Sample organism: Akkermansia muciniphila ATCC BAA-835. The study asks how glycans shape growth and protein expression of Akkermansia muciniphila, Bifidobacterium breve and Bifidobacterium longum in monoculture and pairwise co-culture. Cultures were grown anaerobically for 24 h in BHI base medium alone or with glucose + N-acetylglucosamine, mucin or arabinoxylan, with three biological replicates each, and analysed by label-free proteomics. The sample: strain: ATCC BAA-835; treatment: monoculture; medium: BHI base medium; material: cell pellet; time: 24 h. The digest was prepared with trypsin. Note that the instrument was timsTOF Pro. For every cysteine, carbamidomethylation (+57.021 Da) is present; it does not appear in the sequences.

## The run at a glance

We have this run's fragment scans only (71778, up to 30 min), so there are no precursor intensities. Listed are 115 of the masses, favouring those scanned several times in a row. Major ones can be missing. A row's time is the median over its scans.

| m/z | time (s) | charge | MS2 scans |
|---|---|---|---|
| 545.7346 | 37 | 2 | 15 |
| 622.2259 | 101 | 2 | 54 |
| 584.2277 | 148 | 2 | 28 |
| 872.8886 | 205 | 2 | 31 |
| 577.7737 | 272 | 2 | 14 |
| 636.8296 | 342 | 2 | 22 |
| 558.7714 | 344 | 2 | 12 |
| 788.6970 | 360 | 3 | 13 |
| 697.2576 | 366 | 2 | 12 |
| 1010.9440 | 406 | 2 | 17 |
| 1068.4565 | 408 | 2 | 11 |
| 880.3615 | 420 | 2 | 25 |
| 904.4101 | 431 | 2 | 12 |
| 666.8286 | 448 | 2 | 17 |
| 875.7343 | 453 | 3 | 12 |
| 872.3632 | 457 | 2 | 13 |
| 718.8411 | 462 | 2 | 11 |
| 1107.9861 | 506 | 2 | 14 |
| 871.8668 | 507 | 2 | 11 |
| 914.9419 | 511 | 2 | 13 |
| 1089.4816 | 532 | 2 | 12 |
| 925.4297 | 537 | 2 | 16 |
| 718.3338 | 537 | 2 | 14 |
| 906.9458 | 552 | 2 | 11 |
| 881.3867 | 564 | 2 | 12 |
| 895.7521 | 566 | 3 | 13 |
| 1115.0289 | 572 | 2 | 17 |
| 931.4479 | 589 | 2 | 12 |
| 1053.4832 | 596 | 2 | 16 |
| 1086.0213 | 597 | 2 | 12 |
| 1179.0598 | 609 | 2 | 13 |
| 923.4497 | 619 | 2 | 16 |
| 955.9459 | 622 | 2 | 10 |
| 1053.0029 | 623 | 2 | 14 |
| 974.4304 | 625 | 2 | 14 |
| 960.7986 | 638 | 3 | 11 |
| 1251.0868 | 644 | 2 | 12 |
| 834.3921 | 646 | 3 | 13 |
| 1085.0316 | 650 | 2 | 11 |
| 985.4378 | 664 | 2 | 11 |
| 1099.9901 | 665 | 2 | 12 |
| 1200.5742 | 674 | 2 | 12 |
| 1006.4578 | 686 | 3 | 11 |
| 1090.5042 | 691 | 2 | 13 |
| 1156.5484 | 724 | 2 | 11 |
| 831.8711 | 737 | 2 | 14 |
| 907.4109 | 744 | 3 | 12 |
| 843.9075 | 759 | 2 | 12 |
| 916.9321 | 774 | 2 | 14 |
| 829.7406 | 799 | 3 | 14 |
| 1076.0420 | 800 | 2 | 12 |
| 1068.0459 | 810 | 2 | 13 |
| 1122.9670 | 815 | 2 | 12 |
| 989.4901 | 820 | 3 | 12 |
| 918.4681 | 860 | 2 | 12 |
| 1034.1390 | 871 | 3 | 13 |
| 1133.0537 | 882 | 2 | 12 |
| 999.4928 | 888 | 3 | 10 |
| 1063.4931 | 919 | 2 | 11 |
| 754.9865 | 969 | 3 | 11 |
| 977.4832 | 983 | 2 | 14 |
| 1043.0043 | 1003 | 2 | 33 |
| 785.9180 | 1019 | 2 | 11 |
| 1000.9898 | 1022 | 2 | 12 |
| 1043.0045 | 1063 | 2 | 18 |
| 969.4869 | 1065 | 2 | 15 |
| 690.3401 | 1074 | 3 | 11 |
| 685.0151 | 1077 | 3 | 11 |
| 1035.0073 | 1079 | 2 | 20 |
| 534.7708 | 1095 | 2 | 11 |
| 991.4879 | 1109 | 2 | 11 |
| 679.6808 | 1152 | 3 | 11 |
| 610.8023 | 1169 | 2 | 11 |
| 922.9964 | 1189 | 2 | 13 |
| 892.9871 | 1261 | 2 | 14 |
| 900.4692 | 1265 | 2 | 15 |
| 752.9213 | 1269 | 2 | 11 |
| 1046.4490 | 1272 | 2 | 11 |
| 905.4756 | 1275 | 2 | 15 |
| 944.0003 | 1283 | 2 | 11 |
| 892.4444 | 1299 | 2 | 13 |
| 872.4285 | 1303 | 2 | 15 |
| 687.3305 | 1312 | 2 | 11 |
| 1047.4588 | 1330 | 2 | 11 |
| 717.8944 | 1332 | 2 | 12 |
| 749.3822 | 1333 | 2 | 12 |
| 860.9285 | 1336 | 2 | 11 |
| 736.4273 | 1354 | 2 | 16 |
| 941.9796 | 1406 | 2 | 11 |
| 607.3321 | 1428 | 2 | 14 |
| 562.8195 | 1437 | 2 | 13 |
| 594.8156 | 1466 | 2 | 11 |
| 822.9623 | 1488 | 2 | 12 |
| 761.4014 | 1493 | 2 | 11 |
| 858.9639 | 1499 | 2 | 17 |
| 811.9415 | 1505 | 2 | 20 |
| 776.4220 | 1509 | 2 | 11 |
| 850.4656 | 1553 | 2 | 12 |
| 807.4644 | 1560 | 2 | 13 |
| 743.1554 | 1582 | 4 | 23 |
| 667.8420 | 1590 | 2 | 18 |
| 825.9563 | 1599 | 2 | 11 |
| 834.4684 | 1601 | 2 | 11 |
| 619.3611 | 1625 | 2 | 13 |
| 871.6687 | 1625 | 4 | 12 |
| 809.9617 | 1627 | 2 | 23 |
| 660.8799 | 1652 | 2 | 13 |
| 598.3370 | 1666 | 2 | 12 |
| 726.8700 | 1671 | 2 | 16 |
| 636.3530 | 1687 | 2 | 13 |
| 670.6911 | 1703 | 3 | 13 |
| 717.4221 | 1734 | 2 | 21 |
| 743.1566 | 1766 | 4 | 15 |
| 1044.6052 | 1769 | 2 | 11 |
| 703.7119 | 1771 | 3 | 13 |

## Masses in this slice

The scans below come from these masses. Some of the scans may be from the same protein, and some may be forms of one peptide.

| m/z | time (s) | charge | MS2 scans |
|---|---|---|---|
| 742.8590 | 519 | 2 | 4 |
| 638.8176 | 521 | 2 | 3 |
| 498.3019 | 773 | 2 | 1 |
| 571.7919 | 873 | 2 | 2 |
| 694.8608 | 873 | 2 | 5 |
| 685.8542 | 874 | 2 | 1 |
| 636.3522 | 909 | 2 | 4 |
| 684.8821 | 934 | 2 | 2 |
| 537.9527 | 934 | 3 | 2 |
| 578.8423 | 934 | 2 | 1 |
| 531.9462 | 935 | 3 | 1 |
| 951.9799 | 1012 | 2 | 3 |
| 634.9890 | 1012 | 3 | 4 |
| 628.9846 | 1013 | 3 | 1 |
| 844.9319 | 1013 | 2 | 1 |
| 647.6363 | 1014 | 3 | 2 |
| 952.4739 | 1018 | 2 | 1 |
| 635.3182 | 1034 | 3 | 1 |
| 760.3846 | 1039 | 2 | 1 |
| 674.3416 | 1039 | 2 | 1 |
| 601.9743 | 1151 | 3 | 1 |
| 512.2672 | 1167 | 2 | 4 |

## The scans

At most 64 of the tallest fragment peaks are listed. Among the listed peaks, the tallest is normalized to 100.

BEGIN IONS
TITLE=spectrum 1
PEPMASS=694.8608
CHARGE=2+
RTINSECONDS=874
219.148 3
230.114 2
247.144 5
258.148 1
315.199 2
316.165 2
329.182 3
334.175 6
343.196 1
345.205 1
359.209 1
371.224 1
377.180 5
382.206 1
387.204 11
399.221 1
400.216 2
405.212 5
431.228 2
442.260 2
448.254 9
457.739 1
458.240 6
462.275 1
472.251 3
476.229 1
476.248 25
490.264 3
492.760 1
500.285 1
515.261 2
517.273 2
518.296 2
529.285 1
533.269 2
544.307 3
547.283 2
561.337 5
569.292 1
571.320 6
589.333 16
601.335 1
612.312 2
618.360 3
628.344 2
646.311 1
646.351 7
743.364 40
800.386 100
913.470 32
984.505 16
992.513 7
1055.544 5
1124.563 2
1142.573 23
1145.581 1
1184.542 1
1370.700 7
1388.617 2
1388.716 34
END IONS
Matched peaks: {"517.273": "y5+", "646.311": "y6+", "743.364": "y7+", "800.386": "y8+", "913.470": "y9+", "984.505": "y10+", "492.760": "y10++", "1055.544": "y11+", "1142.573": "y12+", "247.144": "b2+", "334.175": "b3+", "405.212": "b4+", "476.248": "b5+", "589.333": "b6+", "646.351": "b7+", "1124.563": "y12-H2O+", "316.165": "b3-H2O+", "387.204": "b4-H2O+", "458.240": "b5-H2O+", "571.320": "b6-H2O+", "628.344": "b7-H2O+", "219.148": "a2+", "448.254": "a5+", "561.337": "a6+", "618.360": "a7+", "1388.716": "precursor+", "230.114": "SAA internal", "329.182": "VSAA internal", "343.196": "SAAI internal"}
Plausible peptides:
1. FVSAAIGPEAEAAR [99%]
Source protein: Phosphoglycerate kinase (pgk, B2UKW8)

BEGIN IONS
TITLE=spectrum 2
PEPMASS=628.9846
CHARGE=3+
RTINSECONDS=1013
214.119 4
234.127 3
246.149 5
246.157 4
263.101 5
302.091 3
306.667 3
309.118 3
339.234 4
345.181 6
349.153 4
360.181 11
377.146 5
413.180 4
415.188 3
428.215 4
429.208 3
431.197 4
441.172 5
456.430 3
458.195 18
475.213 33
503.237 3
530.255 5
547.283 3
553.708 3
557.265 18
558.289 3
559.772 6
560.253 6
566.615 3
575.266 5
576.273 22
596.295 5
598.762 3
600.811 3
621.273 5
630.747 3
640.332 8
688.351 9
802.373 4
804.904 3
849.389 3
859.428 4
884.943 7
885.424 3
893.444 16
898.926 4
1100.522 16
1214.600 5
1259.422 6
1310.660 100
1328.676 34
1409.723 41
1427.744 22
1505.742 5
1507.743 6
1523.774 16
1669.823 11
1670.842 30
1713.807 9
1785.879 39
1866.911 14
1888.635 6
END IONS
Matched peaks: none
Plausible peptides: no reliable match

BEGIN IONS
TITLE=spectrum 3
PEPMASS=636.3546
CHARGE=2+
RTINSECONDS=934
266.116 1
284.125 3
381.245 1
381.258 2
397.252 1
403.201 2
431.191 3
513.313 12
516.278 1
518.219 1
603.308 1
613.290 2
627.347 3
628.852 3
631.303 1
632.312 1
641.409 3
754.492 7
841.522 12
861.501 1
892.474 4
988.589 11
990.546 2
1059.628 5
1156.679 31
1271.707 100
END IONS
Matched peaks: {"513.313": "y5+", "641.409": "y6+", "754.492": "y7+", "841.522": "y8+", "988.589": "y9+", "1059.628": "y10+", "1156.679": "y11+", "284.125": "b3+", "431.191": "b4+", "518.219": "b5+", "631.303": "b6+", "266.116": "b3-H2O+", "613.290": "b6-H2O+", "603.308": "a6+", "627.347": "precursor-H2O++", "1271.707": "precursor+", "516.278": "PAFSL internal"}
Plausible peptides:
1. DPAFSLKPVAAR [99%]
Source protein: Phosphoglycerate kinase (pgk, B2UKW8)

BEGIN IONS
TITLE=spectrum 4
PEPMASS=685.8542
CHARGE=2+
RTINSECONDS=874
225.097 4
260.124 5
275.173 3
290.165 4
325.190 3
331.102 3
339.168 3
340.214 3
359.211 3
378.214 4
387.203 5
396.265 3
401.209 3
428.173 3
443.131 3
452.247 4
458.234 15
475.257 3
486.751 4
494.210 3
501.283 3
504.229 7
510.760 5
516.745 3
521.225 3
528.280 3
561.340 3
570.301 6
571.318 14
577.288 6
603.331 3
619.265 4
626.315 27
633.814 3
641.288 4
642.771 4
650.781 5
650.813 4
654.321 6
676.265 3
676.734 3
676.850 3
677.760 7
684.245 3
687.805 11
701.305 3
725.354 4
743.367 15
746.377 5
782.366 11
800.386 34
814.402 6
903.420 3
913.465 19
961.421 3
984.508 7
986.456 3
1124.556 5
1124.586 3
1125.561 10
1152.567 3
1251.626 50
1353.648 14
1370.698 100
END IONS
Compared with scan 1, the neutral mass is about 18.01 Da lighter. Shared peaks include that scan's y7+, y8+, y9+ and y10+. Moved by the same mass: that scan's b4+ to 387.203, b5+ to 458.234, b6+ to 571.318, y12+ to 1124.556.
Matched peaks: {"743.367": "y7+", "800.386": "y8+", "913.465": "y9+", "984.508": "y10+", "528.280": "y11++", "1124.556": "y12+", "387.203": "b4+", "458.234": "b5+", "571.318": "b6+", "1125.561": "b12+", "725.354": "y7-H2O+", "782.366": "y8-H2O+", "676.850": "precursor-H2O++", "1370.698": "precursor+"}
Plausible peptides:
1. FVS[Dehydrated]AAIGPEAEAAR [90%]
Source protein: Phosphoglycerate kinase (pgk, B2UKW8)

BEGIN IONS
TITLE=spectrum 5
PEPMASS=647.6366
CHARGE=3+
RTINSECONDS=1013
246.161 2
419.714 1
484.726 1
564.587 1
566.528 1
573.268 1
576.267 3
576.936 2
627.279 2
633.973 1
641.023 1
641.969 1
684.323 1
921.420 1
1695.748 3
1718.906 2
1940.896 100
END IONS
Matched peaks: {"576.267": "y5+", "921.420": "y16++", "1695.748": "b15+", "641.969": "precursor-NH3+++", "1940.896": "precursor+"}
Plausible peptides:
1. VDFNVPLKDGEITNDAR and a calcium ion in place of two protons (+37.947 Da), position not fixed by the fragments [40%]
Source protein: Phosphoglycerate kinase (pgk, B2UKW8), if the peptide is right

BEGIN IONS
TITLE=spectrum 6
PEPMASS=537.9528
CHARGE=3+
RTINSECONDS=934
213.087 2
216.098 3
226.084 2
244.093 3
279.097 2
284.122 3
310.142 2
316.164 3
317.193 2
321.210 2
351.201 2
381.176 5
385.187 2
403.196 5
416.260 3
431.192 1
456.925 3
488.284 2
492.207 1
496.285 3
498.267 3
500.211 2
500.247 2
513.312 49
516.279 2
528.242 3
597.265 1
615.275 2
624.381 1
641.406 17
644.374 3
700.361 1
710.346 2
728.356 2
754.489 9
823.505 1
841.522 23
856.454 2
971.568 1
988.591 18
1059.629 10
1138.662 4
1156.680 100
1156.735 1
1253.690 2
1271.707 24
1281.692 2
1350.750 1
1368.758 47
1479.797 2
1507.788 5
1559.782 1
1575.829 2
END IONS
Relative to scan 3, the neutral mass is about 340.14 Da heavier. Shared peaks include that scan's y5+, y6+, y7+, y8+, y9+, y10+ and y11+.
Matched peaks: {"317.193": "y3+", "416.260": "y4+", "513.312": "y5+", "641.406": "y6+", "321.210": "y6++", "754.489": "y7+", "841.522": "y8+", "988.591": "y9+", "1059.629": "y10+", "1156.680": "y11+", "1271.707": "y12+", "1368.758": "y13+", "456.925": "y13+++", "244.093": "b2+", "496.285": "y5-NH3+", "624.381": "y6-NH3+", "823.505": "y8-H2O+", "971.568": "y9-NH3+", "1138.662": "y11-H2O+", "1253.690": "y12-H2O+", "1350.750": "y13-H2O+", "1479.797": "y14-H2O+", "226.084": "b2-H2O+", "216.098": "a2+", "213.087": "PD internal", "284.122": "DPA internal", "316.164": "PAF internal", "381.176": "PDPA internal", "403.196": "PAFS internal", "431.192": "DPAF internal", "516.279": "PAFSL internal", "528.242": "PDPAF internal", "615.275": "PDPAFS internal", "644.374": "PAFSLK internal"}
Plausible peptides:
1. NEPDPAFSLKPVAAR [99%]
Source protein: Phosphoglycerate kinase (pgk, B2UKW8)

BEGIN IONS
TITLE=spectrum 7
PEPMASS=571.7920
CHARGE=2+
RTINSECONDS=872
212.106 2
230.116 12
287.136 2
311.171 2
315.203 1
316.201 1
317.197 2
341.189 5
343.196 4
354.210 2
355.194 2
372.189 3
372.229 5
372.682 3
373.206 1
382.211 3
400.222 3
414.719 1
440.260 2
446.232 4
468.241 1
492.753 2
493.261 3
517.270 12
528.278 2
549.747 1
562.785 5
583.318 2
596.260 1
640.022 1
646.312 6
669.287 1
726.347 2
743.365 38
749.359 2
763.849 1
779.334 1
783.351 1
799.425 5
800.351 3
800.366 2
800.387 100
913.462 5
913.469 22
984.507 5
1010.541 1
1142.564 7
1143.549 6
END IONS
Relative to scan 1, this peptide measures about 246.14 Da lighter. The peaks in common include that scan's y5+, y6+, y7+, y8+, y9+, y10+ and y10++. Shifted by that mass: that scan's b5+ to 230.116 (b3+ here), b6+ to 343.196 (b4+ here), b7+ to 400.222 (b5+ here).
Matched peaks: {"317.197": "y3+", "446.232": "y4+", "517.270": "y5+", "646.312": "y6+", "743.365": "y7+", "372.189": "y7++", "800.387": "y8+", "913.469": "y9+", "984.507": "y10+", "492.753": "y10++", "528.278": "y11++", "230.116": "b3+", "343.196": "b4+", "400.222": "b5+", "726.347": "y7-NH3+", "783.351": "y8-NH3+", "212.106": "b3-H2O+", "382.211": "b5-H2O+", "315.203": "a4+", "562.785": "precursor-H2O++"}
Plausible peptides:
1. SAAIGPEAEAAR [99%]
Source protein: Phosphoglycerate kinase (pgk, B2UKW8)

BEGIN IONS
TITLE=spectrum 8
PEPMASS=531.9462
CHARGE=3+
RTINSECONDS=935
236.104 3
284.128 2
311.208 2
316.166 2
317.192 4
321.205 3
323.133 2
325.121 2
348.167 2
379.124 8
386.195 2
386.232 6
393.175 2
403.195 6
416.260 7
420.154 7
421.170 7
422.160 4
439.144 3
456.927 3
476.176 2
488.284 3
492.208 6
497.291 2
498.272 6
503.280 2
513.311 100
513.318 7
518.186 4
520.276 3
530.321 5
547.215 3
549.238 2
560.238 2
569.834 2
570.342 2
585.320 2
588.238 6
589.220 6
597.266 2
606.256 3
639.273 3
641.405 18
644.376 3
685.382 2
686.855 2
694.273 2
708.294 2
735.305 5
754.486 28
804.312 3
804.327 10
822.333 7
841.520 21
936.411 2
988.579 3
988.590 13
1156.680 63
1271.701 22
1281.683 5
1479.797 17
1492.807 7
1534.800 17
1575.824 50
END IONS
Against scan 6, the neutral mass is about 18.02 Da lighter. Shared peaks include that scan's y6+, y6++, y7+, y8+, y9+, y11+, y12+ and y13+++.
Matched peaks: {"317.192": "y3+", "416.260": "y4+", "513.311": "y5+", "641.405": "y6+", "321.205": "y6++", "754.486": "y7+", "841.520": "y8+", "988.590": "y9+", "530.321": "y10++", "1156.680": "y11+", "1271.701": "y12+", "456.927": "y13+++", "1479.797": "y14+", "323.133": "b3+", "606.256": "b6+", "569.834": "y11-H2O++", "420.154": "b4-H2O+", "518.186": "b5-NH3+", "588.238": "b6-H2O+", "589.220": "b6-NH3+", "735.305": "b7-H2O+", "822.333": "b8-H2O+", "936.411": "b9-NH3+", "316.166": "PAF internal", "403.195": "PAFS internal", "421.170": "E[Dehydrated]PDP internal", "644.376": "PAFSLK internal"}
Plausible peptides:
1. NE[Dehydrated]PDPAFSLKPVAAR [70%]
2. NEPD[Dehydrated]PAFSLKPVAAR [15%]
Too few site-determining ions to place the modification firmly.
Source protein: Phosphoglycerate kinase (pgk, B2UKW8)

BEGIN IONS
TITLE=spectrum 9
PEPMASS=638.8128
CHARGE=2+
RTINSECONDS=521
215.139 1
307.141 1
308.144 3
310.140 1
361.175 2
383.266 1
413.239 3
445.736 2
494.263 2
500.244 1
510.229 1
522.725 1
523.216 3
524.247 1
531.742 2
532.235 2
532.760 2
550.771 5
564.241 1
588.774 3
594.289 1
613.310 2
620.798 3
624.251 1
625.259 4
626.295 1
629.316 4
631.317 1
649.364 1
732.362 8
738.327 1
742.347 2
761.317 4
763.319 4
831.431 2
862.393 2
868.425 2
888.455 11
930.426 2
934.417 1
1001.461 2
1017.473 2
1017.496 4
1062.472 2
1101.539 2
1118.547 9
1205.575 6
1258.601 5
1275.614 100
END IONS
Matched peaks: {"494.263": "y4+", "631.317": "y5+", "732.362": "y6+", "831.431": "y7+", "888.455": "y8+", "1017.496": "y9+", "1118.547": "y10+", "1205.575": "y11+", "930.426": "b9+", "1001.461": "b10+", "613.310": "y5-H2O+", "500.244": "y9-H2O++", "550.771": "y10-H2O++", "594.289": "y11-H2O++"}
Plausible peptides:
1. ASTEGVTHFAEK [99%]
Source protein: Phosphoglycerate kinase (pgk, B2UKW8)

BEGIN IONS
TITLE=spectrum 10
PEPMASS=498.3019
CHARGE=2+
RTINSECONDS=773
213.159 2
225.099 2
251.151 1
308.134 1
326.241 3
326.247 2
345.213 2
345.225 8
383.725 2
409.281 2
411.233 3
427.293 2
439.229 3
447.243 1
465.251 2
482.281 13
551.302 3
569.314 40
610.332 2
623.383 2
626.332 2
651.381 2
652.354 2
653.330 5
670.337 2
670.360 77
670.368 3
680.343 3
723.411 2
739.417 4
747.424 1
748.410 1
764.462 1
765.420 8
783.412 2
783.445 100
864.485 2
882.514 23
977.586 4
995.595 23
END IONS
Matched peaks: {"345.225": "y3+", "482.281": "y4+", "569.314": "y5+", "670.360": "y6+", "783.445": "y7+", "882.514": "y8+", "213.159": "b2+", "326.241": "b3+", "427.293": "b4+", "651.381": "b6+", "764.462": "b7+", "465.251": "y4-NH3+", "551.302": "y5-H2O+", "652.354": "y6-H2O+", "653.330": "y6-NH3+", "409.281": "b4-H2O+", "623.383": "a6+", "995.595": "precursor+", "225.099": "SH internal", "251.151": "HL internal", "439.229": "LTSH internal"}
Plausible peptides:
1. LVLTSHLGR [99%]
Source protein: Phosphoglycerate kinase (pgk, B2UKW8)

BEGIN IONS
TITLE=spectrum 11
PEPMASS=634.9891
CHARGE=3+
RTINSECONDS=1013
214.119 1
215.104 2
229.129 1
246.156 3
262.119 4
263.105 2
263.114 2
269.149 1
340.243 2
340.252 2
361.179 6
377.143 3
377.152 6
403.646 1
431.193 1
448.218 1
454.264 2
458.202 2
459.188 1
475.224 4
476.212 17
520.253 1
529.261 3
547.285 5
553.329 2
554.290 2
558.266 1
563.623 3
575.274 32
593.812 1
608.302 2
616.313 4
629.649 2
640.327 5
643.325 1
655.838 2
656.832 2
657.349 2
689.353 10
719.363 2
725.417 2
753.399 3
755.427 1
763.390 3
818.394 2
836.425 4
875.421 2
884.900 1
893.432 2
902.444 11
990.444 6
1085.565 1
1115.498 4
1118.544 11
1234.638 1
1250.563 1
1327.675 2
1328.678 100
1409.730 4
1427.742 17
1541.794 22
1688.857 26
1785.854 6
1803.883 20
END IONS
Matched peaks: {"246.156": "y2+", "361.179": "y3+", "475.224": "y4+", "689.353": "y6+", "818.394": "y7+", "875.421": "y8+", "990.444": "y9+", "1118.544": "y10+", "616.313": "y11++", "1328.678": "y12+", "1427.742": "y13+", "1541.794": "y14+", "1688.857": "y15+", "563.623": "y15+++", "1803.883": "y16+", "902.444": "y16++", "215.104": "b2+", "476.212": "b4+", "575.274": "b5+", "1085.565": "b10+", "1327.675": "b12+", "229.129": "y2-NH3+", "1409.730": "y13-H2O+", "836.425": "y15-NH3++", "1785.854": "y16-H2O+", "893.432": "y16-H2O++", "458.202": "b4-H2O+", "459.188": "b4-NH3+", "655.838": "b12-NH3++", "763.390": "b14-NH3++", "448.218": "a4+", "547.285": "a5+", "214.119": "NV internal", "262.119": "FN internal", "377.143": "DFN internal", "454.264": "PLKD internal", "640.327": "PLKDGE internal"}
Plausible peptides:
1. VDFNVPLKDGEITNDAR [99%]
Source protein: Phosphoglycerate kinase (pgk, B2UKW8)

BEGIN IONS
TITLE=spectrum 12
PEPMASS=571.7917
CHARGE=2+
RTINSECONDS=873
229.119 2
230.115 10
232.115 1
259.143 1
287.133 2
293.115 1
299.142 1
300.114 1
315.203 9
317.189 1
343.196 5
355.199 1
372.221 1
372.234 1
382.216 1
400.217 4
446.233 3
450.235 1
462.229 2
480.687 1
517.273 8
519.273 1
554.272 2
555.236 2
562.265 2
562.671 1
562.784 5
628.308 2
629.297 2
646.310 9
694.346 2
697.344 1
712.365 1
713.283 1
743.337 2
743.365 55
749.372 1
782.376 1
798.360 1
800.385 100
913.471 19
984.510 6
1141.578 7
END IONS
Same precursor as scan 7 and at about the same time. Recurring here: that scan's y3+, y4+, y5+, y6+, y7+, y8+, y9+ and y10+.
Matched peaks: {"317.189": "y3+", "446.233": "y4+", "517.273": "y5+", "646.310": "y6+", "743.365": "y7+", "800.385": "y8+", "913.471": "y9+", "984.510": "y10+", "230.115": "b3+", "343.196": "b4+", "400.217": "b5+", "697.344": "b8+", "628.308": "y6-H2O+", "629.297": "y6-NH3+", "782.376": "y8-H2O+", "519.273": "y11-H2O++", "315.203": "a4+", "372.221": "a5+", "562.784": "precursor-H2O++"}
Plausible peptides:
1. SAAIGPEAEAAR [99%]
Source protein: Phosphoglycerate kinase (pgk, B2UKW8)

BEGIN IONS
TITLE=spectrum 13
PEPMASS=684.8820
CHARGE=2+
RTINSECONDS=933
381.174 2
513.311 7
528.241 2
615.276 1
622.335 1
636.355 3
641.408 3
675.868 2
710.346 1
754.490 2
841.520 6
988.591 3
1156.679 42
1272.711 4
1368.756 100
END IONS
Relative to scan 3, this peptide measures about 97.05 Da heavier. Shared peaks include that scan's y5+, y6+, y7+, y8+, y9+ and y11+. Moved by the same mass: scan 3's b3+ to 381.174 (b4+ here), b4+ to 528.241 (b5+ here), b5+ to 615.276 (b6+ here).
Matched peaks: {"513.311": "y5+", "641.408": "y6+", "754.490": "y7+", "841.520": "y8+", "988.591": "y9+", "1156.679": "y11+", "636.355": "y12++", "381.174": "b4+", "528.241": "b5+", "615.276": "b6+", "710.346": "b7-H2O+", "675.868": "precursor-H2O++", "1368.756": "precursor+"}
Plausible peptides:
1. PDPAFSLKPVAAR [99%]
Source protein: Phosphoglycerate kinase (pgk, B2UKW8)

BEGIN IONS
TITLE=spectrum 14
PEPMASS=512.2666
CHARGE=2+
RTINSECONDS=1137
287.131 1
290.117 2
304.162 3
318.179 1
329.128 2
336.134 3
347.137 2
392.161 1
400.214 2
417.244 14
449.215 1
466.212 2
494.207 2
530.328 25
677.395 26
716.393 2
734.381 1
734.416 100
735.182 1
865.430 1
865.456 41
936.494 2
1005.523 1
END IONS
Matched peaks: {"304.162": "y2+", "417.244": "y3+", "530.328": "y4+", "677.395": "y5+", "734.416": "y6+", "865.456": "y7+", "936.494": "y8+", "290.117": "b3+", "347.137": "b4+", "494.207": "b5+", "287.131": "y2-NH3+", "400.214": "y3-NH3+", "329.128": "b4-H2O+", "466.212": "a5+", "318.179": "GFL internal", "336.134": "MGF internal"}
Plausible peptides:
1. SAMGFLIER [99%]
Source protein: Phosphoglycerate kinase (pgk, B2UKW8)

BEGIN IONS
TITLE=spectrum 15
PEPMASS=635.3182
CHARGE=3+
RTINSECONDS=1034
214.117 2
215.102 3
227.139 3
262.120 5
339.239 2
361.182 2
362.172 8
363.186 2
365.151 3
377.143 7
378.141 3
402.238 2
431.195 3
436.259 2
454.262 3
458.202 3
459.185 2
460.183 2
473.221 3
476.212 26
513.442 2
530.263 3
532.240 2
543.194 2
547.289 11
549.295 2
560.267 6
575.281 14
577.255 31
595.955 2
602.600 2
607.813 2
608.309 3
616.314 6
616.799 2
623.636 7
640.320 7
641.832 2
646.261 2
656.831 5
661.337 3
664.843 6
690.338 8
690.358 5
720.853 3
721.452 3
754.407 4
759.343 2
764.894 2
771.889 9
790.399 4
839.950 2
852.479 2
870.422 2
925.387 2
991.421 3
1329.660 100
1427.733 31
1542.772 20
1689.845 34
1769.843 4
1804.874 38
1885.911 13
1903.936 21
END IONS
Against scan 11, the neutral mass is about 0.99 Da heavier. The peaks in common include scan 11's b2+, b4+, b5+ and y3+. Moved by the same mass, divided by the ion's charge: scan 11's y6+ to 690.338, y9+ to 991.421, y11++ to 616.799, y12+ to 1329.660, y14+ to 1542.772.
Matched peaks: {"361.182": "y3+", "577.255": "y5+", "690.338": "y6+", "991.421": "y9+", "560.267": "y10++", "616.799": "y11++", "1329.660": "y12+", "1542.772": "y14+", "771.889": "y14++", "1689.845": "y15+", "1804.874": "y16+", "215.102": "b2+", "362.172": "b3+", "476.212": "b4+", "575.281": "b5+", "607.813": "b11++", "656.831": "y12-NH3++", "458.202": "b4-H2O+", "459.185": "b4-NH3+", "547.289": "a5+", "1903.936": "precursor+", "214.117": "NV internal", "262.120": "FN internal", "339.239": "PLK internal", "377.143": "DFN internal", "454.262": "PLKD internal"}
Plausible peptides:
1. VDFNVPLKDGEITN[Deamidated]DAR [90%]
Source protein: Phosphoglycerate kinase (pgk, B2UKW8)

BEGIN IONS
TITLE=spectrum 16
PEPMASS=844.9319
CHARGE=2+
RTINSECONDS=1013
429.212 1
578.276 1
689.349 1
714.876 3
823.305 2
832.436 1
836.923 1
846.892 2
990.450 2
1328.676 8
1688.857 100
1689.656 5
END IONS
Matched peaks: {"689.349": "y6+", "990.450": "y9+", "1328.676": "b12+", "429.212": "y8-H2O++", "1688.857": "precursor+"}
Plausible peptides:
1. FNVPLKDGEITNDAR [60%]
Source protein: Phosphoglycerate kinase (pgk, B2UKW8), if the peptide is right

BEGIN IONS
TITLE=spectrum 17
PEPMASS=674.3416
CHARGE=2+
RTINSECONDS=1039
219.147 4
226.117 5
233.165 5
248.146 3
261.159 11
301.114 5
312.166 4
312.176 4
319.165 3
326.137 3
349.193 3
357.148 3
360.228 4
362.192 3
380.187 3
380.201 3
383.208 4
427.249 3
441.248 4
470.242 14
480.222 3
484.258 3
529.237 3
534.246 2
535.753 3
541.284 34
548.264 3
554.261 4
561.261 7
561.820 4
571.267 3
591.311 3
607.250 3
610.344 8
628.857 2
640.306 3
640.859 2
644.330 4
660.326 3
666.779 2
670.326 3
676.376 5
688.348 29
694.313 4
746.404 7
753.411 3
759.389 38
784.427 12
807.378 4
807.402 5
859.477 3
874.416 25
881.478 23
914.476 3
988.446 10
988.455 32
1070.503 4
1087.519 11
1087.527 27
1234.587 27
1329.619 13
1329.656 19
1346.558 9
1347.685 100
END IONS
Matched peaks: {"312.176": "y2+", "383.208": "y3+", "484.258": "y4+", "541.284": "y5+", "688.348": "y6+", "759.389": "y7+", "380.201": "y7++", "874.416": "y8+", "988.455": "y9+", "1087.527": "y10+", "1234.587": "y11+", "261.159": "b2+", "360.228": "b3+", "660.326": "b6+", "807.402": "b7+", "1070.503": "y10-NH3+", "535.753": "y10-NH3++", "233.165": "a2+", "301.114": "NDA internal"}
Plausible peptides:
1. LFVNDAFGTAHR [99%]
Source protein: Phosphoglycerate kinase (pgk, B2UKW8)

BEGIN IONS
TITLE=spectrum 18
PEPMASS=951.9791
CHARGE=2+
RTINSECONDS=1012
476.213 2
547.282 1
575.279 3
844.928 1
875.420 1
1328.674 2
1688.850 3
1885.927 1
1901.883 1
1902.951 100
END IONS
The same neutral mass as scan 11, at another charge and at about the same time. The peaks in common include scan 11's b4+, b5+, y8+, y12+ and y15+.
Matched peaks: {"875.420": "y8+", "1328.674": "y12+", "1688.850": "y15+", "844.928": "y15++", "476.213": "b4+", "575.279": "b5+", "547.282": "a5+", "1902.951": "precursor+"}
Plausible peptides:
1. VDFNVPLKDGEITNDAR [90%]
Source protein: Phosphoglycerate kinase (pgk, B2UKW8)

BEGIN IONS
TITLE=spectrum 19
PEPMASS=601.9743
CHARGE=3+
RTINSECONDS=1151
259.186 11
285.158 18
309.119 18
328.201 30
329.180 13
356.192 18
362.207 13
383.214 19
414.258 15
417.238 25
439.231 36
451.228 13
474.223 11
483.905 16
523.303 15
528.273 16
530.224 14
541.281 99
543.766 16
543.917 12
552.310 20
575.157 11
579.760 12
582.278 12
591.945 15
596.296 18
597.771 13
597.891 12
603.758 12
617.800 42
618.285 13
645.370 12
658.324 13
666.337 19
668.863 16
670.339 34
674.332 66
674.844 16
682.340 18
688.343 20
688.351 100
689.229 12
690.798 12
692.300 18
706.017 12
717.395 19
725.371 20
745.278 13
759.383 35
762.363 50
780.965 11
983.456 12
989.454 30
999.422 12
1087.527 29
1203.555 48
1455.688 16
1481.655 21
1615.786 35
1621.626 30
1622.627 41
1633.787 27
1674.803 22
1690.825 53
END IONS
Compared with scan 17, the neutral mass is about 456.23 Da heavier. The peaks in common include that scan's y3+, y5+, y6+, y7+ and y10+. Shifted by that mass: that scan's b2+ to 717.395 (b7+ here), y11+ to 1690.825 (y16+ here).
Matched peaks: {"383.214": "y3+", "541.281": "y5+", "688.351": "y6+", "759.383": "y7+", "1087.527": "y10+", "617.800": "y11++", "674.332": "y12++", "1633.787": "y15+", "1690.825": "y16+", "285.158": "b3+", "356.192": "b4+", "717.395": "b7+", "670.339": "y6-H2O+", "1615.786": "y15-H2O+", "439.231": "b5-H2O+", "552.310": "b6-H2O+", "596.296": "precursor-NH3+++", "362.207": "TLF internal"}
Plausible peptides:
1. LGNATLFVNDAFGTAHR [99%]
Source protein: Phosphoglycerate kinase (pgk, B2UKW8)

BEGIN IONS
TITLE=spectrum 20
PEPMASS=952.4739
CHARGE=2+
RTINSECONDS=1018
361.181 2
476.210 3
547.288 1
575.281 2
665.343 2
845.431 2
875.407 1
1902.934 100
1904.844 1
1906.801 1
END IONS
The same neutral mass as scan 15, at another charge and at about the same time. The peaks in common include that scan's b4+, b5+ and y3+.
Matched peaks: {"361.181": "y3+", "665.343": "y12++", "845.431": "y15++", "476.210": "b4+", "575.281": "b5+", "547.288": "a5+"}
Plausible peptides:
1. VDFNVPLKDGEITN[Deamidated]DAR [55%]
Source protein: Phosphoglycerate kinase (pgk, B2UKW8), if the peptide is right

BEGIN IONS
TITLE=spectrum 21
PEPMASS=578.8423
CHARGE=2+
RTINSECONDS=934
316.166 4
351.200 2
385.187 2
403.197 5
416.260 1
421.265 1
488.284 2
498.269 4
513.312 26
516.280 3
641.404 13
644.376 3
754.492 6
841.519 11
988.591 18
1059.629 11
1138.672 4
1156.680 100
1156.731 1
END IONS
Compared with scan 3, this peptide measures about 115.02 Da lighter. Shared peaks include that scan's y5+, y6+, y7+, y8+, y9+ and y10+. Moved by the same mass: scan 3's b4+ to 316.166 (b3+ here), b5+ to 403.197 (b4+ here), b6+ to 516.280 (b5+ here).
Matched peaks: {"416.260": "y4+", "513.312": "y5+", "641.404": "y6+", "754.492": "y7+", "841.519": "y8+", "421.265": "y8++", "988.591": "y9+", "1059.629": "y10+", "316.166": "b3+", "403.197": "b4+", "516.280": "b5+", "644.376": "b6+", "385.187": "b4-H2O+", "498.269": "b5-H2O+", "488.284": "a5+", "1156.680": "precursor+"}
Plausible peptides:
1. PAFSLKPVAAR [99%]
Source protein: Phosphoglycerate kinase (pgk, B2UKW8)

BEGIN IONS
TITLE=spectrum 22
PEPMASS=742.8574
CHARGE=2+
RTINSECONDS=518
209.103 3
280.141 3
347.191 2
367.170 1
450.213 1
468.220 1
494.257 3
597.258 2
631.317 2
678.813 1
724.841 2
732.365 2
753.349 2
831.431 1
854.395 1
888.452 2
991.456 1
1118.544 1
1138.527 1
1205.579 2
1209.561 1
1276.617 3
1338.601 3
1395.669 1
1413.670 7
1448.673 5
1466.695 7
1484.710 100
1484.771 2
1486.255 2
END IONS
Against scan 9, this peptide measures about 208.09 Da heavier. Recurring here: scan 9's y4+, y5+, y6+, y7+, y8+, y10+ and y11+. Shifted by that mass: scan 9's b9+ to 1138.527 (b11+ here), b10+ to 1209.561 (b12+ here).
Matched peaks: {"347.191": "y3+", "494.257": "y4+", "631.317": "y5+", "732.365": "y6+", "831.431": "y7+", "888.452": "y8+", "1118.544": "y10+", "1205.579": "y11+", "1276.617": "y12+", "1413.670": "y13+", "209.103": "b2+", "280.141": "b3+", "367.170": "b4+", "468.220": "b5+", "597.258": "b6+", "753.349": "b8+", "854.395": "b9+", "991.456": "b10+", "1138.527": "b11+", "1209.561": "b12+", "1338.601": "b13+", "1395.669": "y13-H2O+", "450.213": "b5-H2O+", "1484.710": "precursor+"}
Plausible peptides:
1. AHASTEGVTHFAEK [99%]
Source protein: Phosphoglycerate kinase (pgk, B2UKW8)

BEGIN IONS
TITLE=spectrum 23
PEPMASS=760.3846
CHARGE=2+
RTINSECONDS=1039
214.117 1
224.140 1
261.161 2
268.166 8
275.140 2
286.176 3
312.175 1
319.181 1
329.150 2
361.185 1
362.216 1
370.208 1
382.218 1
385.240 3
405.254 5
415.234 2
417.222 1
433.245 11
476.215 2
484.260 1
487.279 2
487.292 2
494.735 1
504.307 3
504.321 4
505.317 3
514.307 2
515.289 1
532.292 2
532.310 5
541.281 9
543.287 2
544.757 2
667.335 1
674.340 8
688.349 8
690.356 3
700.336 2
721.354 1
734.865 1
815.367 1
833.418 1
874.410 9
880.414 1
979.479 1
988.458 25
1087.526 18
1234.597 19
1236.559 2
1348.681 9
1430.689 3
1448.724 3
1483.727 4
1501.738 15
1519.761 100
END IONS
Relative to scan 17, this peptide measures about 172.09 Da heavier. Shared peaks include that scan's y2+, y4+, y5+, y6+, y8+, y9+, y10+ and y11+. Moved by the same mass: that scan's b2+ to 433.245 (b4+ here), b3+ to 532.310 (b5+ here), b7+ to 979.479 (b9+ here).
Matched peaks: {"312.175": "y2+", "484.260": "y4+", "541.281": "y5+", "688.349": "y6+", "874.410": "y8+", "988.458": "y9+", "494.735": "y9++", "1087.526": "y10+", "1234.597": "y11+", "674.340": "y12++", "1448.724": "y13+", "286.176": "b3+", "433.245": "b4+", "532.310": "b5+", "979.479": "b9+", "268.166": "b3-H2O+", "415.234": "b4-H2O+", "514.307": "b5-H2O+", "1519.761": "precursor+", "214.117": "VN internal", "361.185": "FVN internal", "476.215": "FVND internal"}
Plausible peptides:
1. ATLFVNDAFGTAHR [99%]
Source protein: Phosphoglycerate kinase (pgk, B2UKW8)

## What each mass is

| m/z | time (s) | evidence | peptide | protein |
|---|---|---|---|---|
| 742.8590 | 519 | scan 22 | AHASTEGVTHFAEK | pgk |
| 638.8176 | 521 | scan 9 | ASTEGVTHFAEK | pgk |
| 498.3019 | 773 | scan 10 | LVLTSHLGR | pgk |
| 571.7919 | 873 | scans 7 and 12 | SAAIGPEAEAAR | pgk |
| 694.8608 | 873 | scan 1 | FVSAAIGPEAEAAR | pgk |
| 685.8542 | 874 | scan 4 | FVS[Dehydrated]AAIGPEAEAAR | pgk |
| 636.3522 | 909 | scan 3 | DPAFSLKPVAAR | pgk |
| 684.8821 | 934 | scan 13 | PDPAFSLKPVAAR | pgk |
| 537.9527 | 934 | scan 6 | NEPDPAFSLKPVAAR | pgk |
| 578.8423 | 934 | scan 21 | PAFSLKPVAAR | pgk |
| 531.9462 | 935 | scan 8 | NE[Dehydrated]PDPAFSLKPVAAR (site uncertain) | pgk |
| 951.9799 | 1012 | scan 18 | VDFNVPLKDGEITNDAR | pgk |
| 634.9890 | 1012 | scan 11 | VDFNVPLKDGEITNDAR | pgk |
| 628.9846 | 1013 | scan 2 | not assigned | - |
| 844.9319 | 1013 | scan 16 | FNVPLKDGEITNDAR (uncertain) | pgk, if the peptide is right |
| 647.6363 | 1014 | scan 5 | VDFNVPLKDGEITNDAR with a calcium ion in place of two protons (+37.947 Da); the site is not settled (only a guess) | pgk, if the peptide is right |
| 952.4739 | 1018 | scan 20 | VDFNVPLKDGEITN[Deamidated]DAR (uncertain) | pgk, if the peptide is right |
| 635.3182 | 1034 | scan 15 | VDFNVPLKDGEITN[Deamidated]DAR | pgk |
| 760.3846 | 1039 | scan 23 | ATLFVNDAFGTAHR | pgk |
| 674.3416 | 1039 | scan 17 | LFVNDAFGTAHR | pgk |
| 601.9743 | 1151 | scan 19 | LGNATLFVNDAFGTAHR | pgk |
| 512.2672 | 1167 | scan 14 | SAMGFLIER | pgk |

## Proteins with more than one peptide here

- Scans 1, 3, 4, 6, 7, 8, 9, 10, 11, 12, 13, 14, 15, 17, 18, 19, 21, 22 and 23: 14 peptides of Phosphoglycerate kinase (pgk, B2UKW8). These scans cover residues 20-36, 54-62, 65-79, 90-103 and 135-174 of its 403 residues. Scans 5, 16 and 20 may belong here too.